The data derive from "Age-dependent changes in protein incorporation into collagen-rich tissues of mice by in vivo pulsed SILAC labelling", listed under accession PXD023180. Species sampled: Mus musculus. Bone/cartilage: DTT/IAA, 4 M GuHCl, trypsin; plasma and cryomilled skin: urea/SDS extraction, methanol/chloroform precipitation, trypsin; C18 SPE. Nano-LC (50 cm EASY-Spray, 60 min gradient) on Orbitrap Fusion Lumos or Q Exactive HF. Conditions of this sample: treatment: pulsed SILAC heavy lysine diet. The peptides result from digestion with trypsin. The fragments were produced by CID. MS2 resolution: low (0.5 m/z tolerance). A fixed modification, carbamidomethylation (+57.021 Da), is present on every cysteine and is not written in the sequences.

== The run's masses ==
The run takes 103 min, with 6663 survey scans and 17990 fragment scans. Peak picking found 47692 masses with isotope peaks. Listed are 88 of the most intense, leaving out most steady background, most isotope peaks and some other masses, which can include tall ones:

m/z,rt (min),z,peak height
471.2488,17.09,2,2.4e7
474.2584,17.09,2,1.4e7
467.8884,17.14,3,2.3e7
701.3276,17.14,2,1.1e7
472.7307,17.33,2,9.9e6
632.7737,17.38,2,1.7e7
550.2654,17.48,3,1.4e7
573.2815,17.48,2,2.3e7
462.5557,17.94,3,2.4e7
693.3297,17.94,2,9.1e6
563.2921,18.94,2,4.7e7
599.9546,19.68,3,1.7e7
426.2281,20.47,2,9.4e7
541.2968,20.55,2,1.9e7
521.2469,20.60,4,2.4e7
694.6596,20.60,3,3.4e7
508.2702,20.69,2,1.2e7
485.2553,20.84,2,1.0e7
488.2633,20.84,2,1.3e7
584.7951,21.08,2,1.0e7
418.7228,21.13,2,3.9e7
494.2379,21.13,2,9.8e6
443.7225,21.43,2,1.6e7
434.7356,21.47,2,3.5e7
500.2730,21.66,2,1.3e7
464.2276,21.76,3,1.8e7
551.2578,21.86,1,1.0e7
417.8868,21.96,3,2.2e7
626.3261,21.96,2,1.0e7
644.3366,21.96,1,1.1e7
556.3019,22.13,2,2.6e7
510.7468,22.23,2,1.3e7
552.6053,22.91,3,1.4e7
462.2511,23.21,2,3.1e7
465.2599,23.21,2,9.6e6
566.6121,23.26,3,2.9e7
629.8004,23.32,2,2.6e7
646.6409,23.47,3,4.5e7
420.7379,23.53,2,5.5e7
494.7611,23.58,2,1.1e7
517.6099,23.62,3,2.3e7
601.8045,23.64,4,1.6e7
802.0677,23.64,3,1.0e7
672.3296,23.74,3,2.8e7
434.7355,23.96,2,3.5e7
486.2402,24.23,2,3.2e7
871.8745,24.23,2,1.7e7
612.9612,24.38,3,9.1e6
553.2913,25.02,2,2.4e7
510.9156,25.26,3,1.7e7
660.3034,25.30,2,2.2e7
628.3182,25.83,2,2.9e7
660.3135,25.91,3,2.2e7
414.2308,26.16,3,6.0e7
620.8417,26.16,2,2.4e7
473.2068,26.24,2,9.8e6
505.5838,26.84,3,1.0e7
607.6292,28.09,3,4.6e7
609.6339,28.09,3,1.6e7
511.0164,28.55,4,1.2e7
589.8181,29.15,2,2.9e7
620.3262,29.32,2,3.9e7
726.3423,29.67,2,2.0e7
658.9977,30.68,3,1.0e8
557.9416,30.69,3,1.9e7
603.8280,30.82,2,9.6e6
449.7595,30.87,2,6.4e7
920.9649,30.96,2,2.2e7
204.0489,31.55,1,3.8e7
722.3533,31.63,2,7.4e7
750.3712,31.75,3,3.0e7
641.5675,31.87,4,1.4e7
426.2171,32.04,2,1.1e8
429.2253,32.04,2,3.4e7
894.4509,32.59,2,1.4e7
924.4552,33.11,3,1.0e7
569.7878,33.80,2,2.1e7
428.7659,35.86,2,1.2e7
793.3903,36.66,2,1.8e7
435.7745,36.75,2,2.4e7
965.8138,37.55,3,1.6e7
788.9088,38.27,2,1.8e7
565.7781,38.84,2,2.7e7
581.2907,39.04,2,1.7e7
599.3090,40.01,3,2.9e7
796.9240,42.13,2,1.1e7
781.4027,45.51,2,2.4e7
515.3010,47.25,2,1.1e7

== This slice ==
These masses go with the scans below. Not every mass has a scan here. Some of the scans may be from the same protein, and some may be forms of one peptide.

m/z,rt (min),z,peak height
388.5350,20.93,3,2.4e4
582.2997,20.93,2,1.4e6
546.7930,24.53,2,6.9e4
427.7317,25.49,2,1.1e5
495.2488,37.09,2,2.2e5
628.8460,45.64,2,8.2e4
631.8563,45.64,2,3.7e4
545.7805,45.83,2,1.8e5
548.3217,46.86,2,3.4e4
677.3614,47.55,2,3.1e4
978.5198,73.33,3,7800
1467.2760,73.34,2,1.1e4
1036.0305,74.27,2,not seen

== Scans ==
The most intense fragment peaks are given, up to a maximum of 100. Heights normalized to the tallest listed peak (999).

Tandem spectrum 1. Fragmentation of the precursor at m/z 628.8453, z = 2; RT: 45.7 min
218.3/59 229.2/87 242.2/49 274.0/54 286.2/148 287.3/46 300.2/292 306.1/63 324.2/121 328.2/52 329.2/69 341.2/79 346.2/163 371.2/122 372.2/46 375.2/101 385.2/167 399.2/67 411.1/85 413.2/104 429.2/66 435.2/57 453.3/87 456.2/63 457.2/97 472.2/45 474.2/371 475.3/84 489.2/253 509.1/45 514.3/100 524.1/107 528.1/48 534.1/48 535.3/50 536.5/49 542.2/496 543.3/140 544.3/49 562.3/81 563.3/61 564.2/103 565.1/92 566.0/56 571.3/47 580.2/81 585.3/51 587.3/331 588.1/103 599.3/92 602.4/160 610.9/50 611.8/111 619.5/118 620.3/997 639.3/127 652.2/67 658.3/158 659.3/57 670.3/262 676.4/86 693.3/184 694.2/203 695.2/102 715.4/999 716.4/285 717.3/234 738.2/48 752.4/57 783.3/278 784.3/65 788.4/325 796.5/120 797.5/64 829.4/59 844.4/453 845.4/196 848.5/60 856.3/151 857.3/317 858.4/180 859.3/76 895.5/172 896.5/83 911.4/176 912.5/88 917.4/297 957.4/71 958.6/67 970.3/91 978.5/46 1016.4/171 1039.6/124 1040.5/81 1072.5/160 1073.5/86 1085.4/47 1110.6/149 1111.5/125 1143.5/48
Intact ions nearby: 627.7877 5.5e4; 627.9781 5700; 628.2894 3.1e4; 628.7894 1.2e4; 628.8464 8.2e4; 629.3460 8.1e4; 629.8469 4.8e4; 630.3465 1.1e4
Fragment ions: 715.4 (y7), 542.2 (b5), 844.4 (y8), 474.2 (y4), 587.3 (y5), 300.2 (b3), 716.4 (y7+i), 783.3 (b8), 670.3 (b7), 845.4 (y8+i), 911.4 (b9), 385.2 (a4), 346.2 (y3), 1072.5 (y10), 658.3 (y6), 1110.6 (b11), 543.3 (b5+i), 1111.5 (b11+i), 1039.6 (b10), 524.1 (b5-H2O), 413.2 (b4), 588.1 (y5+i), 514.3 (a5), 457.2 (y4-NH3), 599.3 (b6), 912.5 (b9+i), 1073.5 (y10+i), 475.3 (y4+i), 1040.5 (b10+i), 957.4 (y9), 329.2 (y3-NH3), 652.2 (b7-H2O), 784.3 (b8+i), 456.2 (y4-H2O), 659.3 (y6+i), 328.2 (y3-H2O), 1143.5 (y11)
Assignment: LADLEGALQQAK
Est. probability: 0.99

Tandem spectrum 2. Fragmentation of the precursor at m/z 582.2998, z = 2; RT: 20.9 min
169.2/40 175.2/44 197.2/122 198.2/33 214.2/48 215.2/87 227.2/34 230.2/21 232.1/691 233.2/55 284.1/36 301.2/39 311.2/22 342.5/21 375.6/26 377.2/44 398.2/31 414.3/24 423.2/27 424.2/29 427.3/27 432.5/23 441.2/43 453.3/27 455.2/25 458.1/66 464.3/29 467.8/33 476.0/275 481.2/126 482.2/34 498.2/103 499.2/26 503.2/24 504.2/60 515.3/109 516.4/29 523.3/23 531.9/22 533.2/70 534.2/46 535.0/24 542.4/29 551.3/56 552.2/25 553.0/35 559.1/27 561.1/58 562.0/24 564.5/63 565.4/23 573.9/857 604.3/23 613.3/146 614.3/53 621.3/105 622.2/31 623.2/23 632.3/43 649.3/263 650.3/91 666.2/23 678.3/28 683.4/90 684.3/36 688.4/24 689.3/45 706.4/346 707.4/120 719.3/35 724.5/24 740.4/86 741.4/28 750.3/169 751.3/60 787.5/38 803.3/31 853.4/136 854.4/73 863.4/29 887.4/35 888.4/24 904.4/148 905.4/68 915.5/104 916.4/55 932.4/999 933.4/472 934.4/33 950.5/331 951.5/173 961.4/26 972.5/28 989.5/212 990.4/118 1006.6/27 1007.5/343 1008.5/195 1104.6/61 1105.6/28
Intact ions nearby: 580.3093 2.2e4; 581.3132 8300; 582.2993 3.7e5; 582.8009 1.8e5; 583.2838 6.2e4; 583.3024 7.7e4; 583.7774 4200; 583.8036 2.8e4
Fragment ions: 476.0 (y4), 989.5 (b10), 750.3 (y6), 613.3 (y5), 990.4 (b10+i), 533.2 (b6-H2O), 751.3 (y6+i), 551.3 (b6), 614.3 (y5+i), 175.2 (y1), 377.2 (y3), 301.2 (b4), 787.5 (b8), 863.4 (y7), 552.2 (b6+i), 688.4 (b7), 414.3 (b5), 230.2 (b3)
Assignment: TGAALHHVSDR
Est. probability: 0.99

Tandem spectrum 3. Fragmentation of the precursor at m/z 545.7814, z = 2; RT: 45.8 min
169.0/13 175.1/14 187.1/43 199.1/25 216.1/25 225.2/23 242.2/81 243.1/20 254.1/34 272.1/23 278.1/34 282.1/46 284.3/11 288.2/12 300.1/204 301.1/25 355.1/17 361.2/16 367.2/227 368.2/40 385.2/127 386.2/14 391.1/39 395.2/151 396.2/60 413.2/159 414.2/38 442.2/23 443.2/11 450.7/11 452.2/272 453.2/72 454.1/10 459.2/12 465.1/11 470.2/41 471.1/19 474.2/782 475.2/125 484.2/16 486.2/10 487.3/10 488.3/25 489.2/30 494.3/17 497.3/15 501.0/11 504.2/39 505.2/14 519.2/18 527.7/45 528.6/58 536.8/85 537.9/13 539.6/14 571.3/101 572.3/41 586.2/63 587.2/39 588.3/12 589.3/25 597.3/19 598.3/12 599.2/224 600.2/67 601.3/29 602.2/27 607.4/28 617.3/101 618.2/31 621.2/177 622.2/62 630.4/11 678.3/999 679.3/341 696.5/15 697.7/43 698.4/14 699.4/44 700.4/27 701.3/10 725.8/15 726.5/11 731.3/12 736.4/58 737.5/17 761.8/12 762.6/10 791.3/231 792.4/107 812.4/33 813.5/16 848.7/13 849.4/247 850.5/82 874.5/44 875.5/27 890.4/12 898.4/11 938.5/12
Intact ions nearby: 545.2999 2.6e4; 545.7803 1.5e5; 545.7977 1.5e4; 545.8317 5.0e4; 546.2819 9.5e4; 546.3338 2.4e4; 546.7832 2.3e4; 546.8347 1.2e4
Fragment ions: 678.3 (y6), 474.2 (y4), 679.3 (y6+i), 452.2 (b5-H2O), 791.3 (y7), 599.2 (b6-H2O), 300.1 (b3), 621.2 (y5), 413.2 (b4), 395.2 (b4-H2O), 385.2 (a4), 475.2 (y4+i), 792.4 (y7+i), 617.3 (b6), 536.8 (parent-H2O²⁺), 453.2 (b5-H2O+i), 600.2 (b6-H2O+i), 622.2 (y5+i), 282.1 (b3-H2O), 187.1 (b2), 470.2 (b5), 414.2 (b4+i), 618.2 (b6+i), 589.3 (a6), 272.1 (a3)
Assignment: EGLIGFP(ox)GER
Est. probability: 0.90

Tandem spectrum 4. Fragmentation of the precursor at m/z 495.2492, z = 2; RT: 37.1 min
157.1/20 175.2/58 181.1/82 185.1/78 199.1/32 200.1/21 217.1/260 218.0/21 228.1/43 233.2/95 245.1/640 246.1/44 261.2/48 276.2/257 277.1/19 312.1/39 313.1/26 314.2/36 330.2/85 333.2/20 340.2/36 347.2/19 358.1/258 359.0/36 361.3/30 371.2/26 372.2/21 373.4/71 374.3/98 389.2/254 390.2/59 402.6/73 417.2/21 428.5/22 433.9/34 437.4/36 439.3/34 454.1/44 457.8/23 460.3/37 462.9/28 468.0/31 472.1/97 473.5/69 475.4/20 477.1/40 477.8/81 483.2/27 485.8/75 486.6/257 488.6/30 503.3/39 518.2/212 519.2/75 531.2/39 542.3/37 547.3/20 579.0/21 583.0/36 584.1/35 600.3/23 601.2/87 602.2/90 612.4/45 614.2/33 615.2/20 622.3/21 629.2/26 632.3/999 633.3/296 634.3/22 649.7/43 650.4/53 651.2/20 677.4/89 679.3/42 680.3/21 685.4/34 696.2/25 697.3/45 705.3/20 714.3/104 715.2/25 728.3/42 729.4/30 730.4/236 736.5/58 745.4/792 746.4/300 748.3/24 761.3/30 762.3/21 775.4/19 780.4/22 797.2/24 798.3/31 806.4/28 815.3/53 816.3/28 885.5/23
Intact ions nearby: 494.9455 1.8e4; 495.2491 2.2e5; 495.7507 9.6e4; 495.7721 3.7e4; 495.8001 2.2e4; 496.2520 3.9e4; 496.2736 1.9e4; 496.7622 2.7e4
Fragment ions: 632.3 (y5), 745.4 (y6), 245.1 (b2), 746.4 (y6+i), 633.3 (y5+i), 217.1 (a2), 358.1 (b3), 276.2 (y2), 389.2 (y3), 518.2 (y4), 714.3 (b6), 472.1 (b4), 601.2 (b5), 330.2 (a3), 519.2 (y4+i), 390.2 (y3+i), 815.3 (b7), 454.1 (b4-H2O), 728.3 (y6-NH3), 340.2 (b3-H2O), 359.0 (b3+i), 614.2 (y5-H2O), 798.3 (b7-NH3), 816.3 (b7+i), 371.2 (y3-H2O), 715.2 (b6+i), 696.2 (b6-H2O)
Assignment: DEINELTR
Est. probability: 0.99

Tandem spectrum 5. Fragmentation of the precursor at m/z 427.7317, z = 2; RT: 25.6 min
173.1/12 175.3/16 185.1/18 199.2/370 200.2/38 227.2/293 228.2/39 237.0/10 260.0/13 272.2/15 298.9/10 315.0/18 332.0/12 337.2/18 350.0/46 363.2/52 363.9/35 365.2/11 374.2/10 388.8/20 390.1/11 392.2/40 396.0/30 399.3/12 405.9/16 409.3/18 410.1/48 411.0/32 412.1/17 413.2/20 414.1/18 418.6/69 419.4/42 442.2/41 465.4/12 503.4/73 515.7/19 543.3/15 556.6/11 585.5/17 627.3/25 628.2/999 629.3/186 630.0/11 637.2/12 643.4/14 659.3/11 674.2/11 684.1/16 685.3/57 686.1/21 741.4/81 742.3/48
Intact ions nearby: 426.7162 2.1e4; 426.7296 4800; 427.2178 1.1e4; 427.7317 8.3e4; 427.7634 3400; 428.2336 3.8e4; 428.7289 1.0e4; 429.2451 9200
Fragment ions: -
Assignment: no peptide assigned

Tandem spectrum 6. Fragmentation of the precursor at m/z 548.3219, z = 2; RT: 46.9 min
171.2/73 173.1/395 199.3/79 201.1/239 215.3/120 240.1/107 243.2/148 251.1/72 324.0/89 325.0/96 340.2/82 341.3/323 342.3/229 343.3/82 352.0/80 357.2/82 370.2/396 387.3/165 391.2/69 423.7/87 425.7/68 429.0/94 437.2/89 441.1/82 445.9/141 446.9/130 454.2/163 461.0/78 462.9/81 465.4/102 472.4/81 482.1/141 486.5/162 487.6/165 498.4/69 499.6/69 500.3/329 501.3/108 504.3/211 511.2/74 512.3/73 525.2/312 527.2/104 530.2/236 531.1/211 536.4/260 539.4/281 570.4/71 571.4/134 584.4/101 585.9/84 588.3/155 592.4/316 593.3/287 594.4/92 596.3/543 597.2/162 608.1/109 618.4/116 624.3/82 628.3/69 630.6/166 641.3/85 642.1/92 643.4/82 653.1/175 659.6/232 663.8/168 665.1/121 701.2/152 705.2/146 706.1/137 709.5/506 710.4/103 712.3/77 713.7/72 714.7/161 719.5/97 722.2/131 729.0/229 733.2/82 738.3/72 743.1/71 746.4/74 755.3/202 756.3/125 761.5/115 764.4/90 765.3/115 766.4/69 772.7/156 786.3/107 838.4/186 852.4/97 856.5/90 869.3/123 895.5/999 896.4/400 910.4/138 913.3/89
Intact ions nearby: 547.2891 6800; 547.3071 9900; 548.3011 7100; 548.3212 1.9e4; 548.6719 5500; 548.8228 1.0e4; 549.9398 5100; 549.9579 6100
Fragment ions: 895.5 (y9), 596.3 (y6), 709.5 (y7), 896.4 (y9+i), 173.1 (a2), 500.3 (b5), 341.3 (y3), 525.2 (y5), 539.4 (parent-H2O²⁺), 201.1 (b2), 755.3 (b8), 838.4 (y8 or b9-H2O), 387.3 (b4), 454.2 (y4), 597.2 (y6+i), 482.1 (b5-H2O), 756.3 (b8+i), 501.3 (b5+i), 240.1 (y2 or b3-H2O), 710.4 (y7+i), 856.5 (b9), 624.3 (b7-H2O)
Assignment: SLGEIAALTSK(+6)
Est. probability: 0.99

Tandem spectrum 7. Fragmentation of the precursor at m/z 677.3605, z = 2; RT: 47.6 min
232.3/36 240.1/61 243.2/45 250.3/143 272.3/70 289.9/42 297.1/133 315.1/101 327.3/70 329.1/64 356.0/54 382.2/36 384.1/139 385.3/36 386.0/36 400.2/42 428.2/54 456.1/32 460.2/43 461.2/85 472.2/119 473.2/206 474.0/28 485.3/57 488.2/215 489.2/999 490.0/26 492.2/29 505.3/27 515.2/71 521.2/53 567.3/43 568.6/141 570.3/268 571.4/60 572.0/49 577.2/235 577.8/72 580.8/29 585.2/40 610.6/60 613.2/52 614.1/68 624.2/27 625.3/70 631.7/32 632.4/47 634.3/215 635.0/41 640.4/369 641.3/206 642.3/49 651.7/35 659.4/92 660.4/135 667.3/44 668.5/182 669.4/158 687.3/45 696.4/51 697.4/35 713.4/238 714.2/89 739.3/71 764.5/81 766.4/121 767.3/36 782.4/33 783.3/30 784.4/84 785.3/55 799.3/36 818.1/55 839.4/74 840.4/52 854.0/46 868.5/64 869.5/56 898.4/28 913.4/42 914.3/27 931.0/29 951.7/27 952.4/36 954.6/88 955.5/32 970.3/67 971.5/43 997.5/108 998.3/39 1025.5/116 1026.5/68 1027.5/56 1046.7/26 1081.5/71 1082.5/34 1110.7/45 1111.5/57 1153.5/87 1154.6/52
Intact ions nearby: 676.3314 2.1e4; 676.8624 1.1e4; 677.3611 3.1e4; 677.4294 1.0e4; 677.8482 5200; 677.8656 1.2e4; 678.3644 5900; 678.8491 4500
Fragment ions: 570.3 (y5), 577.2 (y11²⁺), 634.3 (y12²⁺), 668.5 (parent-H2O²⁺), 384.1 (y4), 766.4 (b8-H2O), 1025.5 (y10), 954.6 (y9), 1153.5 (y11), 784.4 (b8), 764.5 (y7-H2O), 839.4 (y8), 515.2 (b5), 327.3 (y3), 1026.5 (y10+i), 970.3 (b9), 329.1 (b3), 240.1 (y2), 571.4 (y5+i), 785.3 (b8+i), 1154.6 (y11+i), 667.3 (b7-H2O), 971.5 (b9+i), 400.2 (b4), 952.4 (b9-H2O), 382.2 (b4-H2O), 385.3 (y4+i), 782.4 (y7), 955.5 (y9+i)
Assignment: SIQADGLVWGSSK(+6)
Est. probability: 0.99

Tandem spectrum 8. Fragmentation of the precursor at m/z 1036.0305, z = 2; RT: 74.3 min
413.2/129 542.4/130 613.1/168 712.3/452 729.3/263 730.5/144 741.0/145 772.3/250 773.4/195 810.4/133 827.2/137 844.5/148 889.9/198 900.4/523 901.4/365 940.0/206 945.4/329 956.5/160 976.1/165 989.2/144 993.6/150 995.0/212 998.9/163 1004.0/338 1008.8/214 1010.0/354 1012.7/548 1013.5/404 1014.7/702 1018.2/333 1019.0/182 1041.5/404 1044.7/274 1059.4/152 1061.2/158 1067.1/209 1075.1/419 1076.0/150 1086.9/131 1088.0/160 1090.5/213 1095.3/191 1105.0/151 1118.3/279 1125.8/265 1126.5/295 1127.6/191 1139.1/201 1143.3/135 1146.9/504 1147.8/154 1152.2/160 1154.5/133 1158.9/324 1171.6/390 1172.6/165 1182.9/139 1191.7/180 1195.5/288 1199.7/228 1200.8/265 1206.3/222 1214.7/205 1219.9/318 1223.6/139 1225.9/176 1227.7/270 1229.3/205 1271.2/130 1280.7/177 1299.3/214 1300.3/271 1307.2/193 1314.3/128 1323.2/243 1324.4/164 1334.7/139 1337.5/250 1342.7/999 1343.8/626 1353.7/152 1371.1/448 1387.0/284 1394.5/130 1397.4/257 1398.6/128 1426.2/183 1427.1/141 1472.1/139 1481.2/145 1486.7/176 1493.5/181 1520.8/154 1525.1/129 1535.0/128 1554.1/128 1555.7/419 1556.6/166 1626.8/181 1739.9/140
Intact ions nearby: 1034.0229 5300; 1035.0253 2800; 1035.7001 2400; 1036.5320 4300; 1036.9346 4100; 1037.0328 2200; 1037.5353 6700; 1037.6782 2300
Fragment ions: 1342.7 (y11), 1343.8 (y11+i), 900.4 (y7), 712.3 (b7-NH3), 1555.7 (y13), 1041.5 (b10-NH3), 1171.6 (b11), 901.4 (y7+i), 945.4 (b9), 1126.5 (y9), 1227.7 (y10), 729.3 (b7), 772.3 (y6), 1127.6 (y9+i), 1626.8 (y14), 1556.6 (y13+i), 1172.6 (b11+i), 844.5 (b8), 730.5 (b7+i), 827.2 (b8-NH3), 542.4 (y4), 413.2 (y3)
Assignment: SDLEANVDTLIQETEFLK(+6)
Est. probability: 0.99

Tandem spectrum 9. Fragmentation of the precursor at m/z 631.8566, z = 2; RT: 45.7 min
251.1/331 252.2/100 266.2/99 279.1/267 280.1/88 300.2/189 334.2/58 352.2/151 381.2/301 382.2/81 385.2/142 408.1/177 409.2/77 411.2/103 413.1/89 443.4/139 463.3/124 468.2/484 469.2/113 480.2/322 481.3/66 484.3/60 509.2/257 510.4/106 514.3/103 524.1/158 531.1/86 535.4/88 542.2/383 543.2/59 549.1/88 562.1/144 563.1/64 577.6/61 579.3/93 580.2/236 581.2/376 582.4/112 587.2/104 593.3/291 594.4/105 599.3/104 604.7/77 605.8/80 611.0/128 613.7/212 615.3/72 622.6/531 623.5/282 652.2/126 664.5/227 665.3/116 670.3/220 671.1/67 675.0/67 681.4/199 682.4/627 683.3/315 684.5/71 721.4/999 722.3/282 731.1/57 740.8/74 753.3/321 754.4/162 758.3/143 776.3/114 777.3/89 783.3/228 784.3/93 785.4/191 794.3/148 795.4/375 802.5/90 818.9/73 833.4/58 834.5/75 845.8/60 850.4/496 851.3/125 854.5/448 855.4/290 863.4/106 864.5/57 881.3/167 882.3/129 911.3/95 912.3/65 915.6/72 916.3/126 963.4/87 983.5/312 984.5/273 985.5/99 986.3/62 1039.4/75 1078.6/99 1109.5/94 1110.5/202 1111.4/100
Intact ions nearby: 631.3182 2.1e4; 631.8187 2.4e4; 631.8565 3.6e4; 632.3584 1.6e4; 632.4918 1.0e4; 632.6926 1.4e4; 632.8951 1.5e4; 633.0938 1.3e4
Against scan 1, the neutral mass is about 6.02 Da heavier. Shared peaks include scan 1's b4, b5, b7, b8, b9, b10 and b11. Moved by the same mass: scan 1's y3 to 352.2, y4 to 480.2, y5 to 593.3, y7 to 721.4, y8 to 850.4.
Fragment ions: 721.4 (y7), 622.6 (parent-H2O²⁺), 850.4 (y8), 542.2 (b5), 581.2 (b6-H2O), 480.2 (y4), 593.3 (y5), 722.3 (y7+i), 783.3 (b8), 670.3 (b7), 1110.5 (b11), 524.1 (b5-H2O), 352.2 (y3), 385.2 (a4), 652.2 (b7-H2O), 851.3 (y8+i), 582.4 (b6-H2O+i), 594.4 (y5+i), 1111.4 (b11+i), 1078.6 (y10), 911.3 (b9), 784.3 (b8+i), 413.1 (b4), 963.4 (y9), 1039.4 (b10), 481.3 (y4+i), 912.3 (b9+i), 543.2 (b5+i), 833.4 (y8-NH3), 334.2 (y3-H2O)
Assignment: LADLEGALQQAK(+6)
Est. probability: 0.99

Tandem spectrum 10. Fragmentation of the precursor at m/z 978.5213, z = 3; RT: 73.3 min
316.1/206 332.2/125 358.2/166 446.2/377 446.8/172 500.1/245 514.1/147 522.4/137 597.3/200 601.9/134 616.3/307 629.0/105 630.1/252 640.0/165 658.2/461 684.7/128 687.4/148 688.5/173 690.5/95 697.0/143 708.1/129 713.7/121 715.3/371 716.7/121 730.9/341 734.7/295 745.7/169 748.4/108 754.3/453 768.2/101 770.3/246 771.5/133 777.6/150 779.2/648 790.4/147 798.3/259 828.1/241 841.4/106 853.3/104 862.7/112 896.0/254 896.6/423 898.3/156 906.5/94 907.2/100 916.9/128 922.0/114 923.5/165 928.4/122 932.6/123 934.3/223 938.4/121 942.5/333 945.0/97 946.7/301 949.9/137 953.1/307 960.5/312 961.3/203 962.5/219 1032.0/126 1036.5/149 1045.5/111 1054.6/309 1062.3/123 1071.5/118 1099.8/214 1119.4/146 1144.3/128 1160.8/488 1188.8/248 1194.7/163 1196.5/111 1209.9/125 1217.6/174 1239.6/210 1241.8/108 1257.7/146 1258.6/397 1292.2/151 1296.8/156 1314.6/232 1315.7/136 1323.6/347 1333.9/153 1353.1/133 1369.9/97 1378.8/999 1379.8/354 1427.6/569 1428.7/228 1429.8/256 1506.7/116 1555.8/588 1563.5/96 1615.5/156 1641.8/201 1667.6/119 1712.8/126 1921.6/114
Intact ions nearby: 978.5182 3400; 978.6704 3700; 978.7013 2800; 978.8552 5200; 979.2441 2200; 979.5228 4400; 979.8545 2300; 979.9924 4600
Fragment ions: 1378.8 (y13), 1555.8 (b15), 1427.6 (b14), 754.3 (y14²⁺), 446.2 (y4), 715.3 (y7), 1379.8 (y13+i), 1323.6 (b26²⁺), 616.3 (y6), 896.0 (y17²⁺), 1314.6 (b13), 1428.7 (b14+i), 1239.6 (b12-H2O), 316.1 (b3), 597.3 (b6-H2O), 358.2 (y7²⁺), 1194.7 (y11 or y23-H2O²⁺), 898.3 (b9-H2O), 1257.7 (b12), 1315.7 (b13+i), 1144.3 (b11), 1506.7 (y14)
Assignment: TLTPDSTVTDILGLQPSTSYQVAVSALR
Est. probability: 0.90

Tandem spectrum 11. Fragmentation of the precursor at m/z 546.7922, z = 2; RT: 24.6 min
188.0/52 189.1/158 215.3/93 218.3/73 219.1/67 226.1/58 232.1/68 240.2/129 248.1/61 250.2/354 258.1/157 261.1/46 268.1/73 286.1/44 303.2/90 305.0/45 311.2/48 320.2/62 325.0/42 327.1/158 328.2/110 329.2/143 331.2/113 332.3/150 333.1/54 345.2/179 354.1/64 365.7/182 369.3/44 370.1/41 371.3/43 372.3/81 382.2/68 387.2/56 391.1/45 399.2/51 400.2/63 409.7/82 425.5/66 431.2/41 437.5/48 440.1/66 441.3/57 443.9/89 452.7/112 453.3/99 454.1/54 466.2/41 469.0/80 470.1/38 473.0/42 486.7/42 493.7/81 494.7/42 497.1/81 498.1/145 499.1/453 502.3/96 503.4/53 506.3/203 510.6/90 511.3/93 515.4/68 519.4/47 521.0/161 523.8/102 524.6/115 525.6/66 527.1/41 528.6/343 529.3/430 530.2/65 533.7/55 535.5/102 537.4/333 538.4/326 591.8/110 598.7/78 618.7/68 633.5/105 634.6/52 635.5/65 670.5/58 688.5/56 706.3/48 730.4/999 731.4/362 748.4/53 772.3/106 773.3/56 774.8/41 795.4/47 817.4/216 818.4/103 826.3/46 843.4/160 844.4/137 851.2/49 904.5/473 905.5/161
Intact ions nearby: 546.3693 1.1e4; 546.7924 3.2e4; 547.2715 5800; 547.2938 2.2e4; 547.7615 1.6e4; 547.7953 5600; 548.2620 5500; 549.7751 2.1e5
Fragment ions: 730.4 (y6), 904.5 (y8), 731.4 (y6+i), 250.2 (y2), 537.4 (parent-H2O²⁺), 817.4 (y7), 365.7 (y6²⁺), 345.2 (b4-H2O), 905.5 (y8+i), 843.4 (b8), 189.1 (b2), 258.1 (b3-H2O), 452.7 (y8²⁺), 633.5 (y5), 818.4 (y7+i), 232.1 (y2-H2O), 248.1 (a3), 387.2 (y3), 634.6 (y5+i), 706.3 (b7), 369.3 (y3-H2O)
Assignment: STSSPVFHPK(+6)
Est. probability: 0.99

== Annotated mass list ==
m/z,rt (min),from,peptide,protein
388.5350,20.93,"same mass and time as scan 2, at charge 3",TGAALHHVSDR,Col7a1
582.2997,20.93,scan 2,TGAALHHVSDR,Col7a1
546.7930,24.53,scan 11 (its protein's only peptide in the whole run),STSSPVFHPK(+6),Klk10 (rests on one peptide)
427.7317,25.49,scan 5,not assigned,-
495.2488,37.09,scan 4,DEINELTR,Krt84 (or a close relative)
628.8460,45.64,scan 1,LADLEGALQQAK,Krt84 (or a close relative)
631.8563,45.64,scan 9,LADLEGALQQAK(+6),Krt84 (or a close relative)
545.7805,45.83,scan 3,EGLIGFP(ox)GER,Col7a1
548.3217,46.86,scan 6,SLGEIAALTSK(+6),Vcl
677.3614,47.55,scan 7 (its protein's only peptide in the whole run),SIQADGLVWGSSK(+6),Eef1b (rests on one peptide)
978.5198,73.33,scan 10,TLTPDSTVTDILGLQPSTSYQVAVSALR,Col7a1
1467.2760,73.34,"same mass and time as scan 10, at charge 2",TLTPDSTVTDILGLQPSTSYQVAVSALR,Col7a1
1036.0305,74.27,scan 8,SDLEANVDTLIQETEFLK(+6),Krt84 (or a close relative)

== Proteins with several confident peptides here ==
- Scans 1, 4, 8 and 9: 3 peptides of Keratin, type II cuticular Hb4 (Krt84, Q99M73). These scans cover residues 290-307, 387-394 and 435-446 of its 603 residues.
- Scans 2, 3 and 10: 3 peptides of Collagen alpha-1(VII) chain (Col7a1, Q63870). These scans cover residues 120-130, 643-670 and 1987-1996 of its 2944 residues.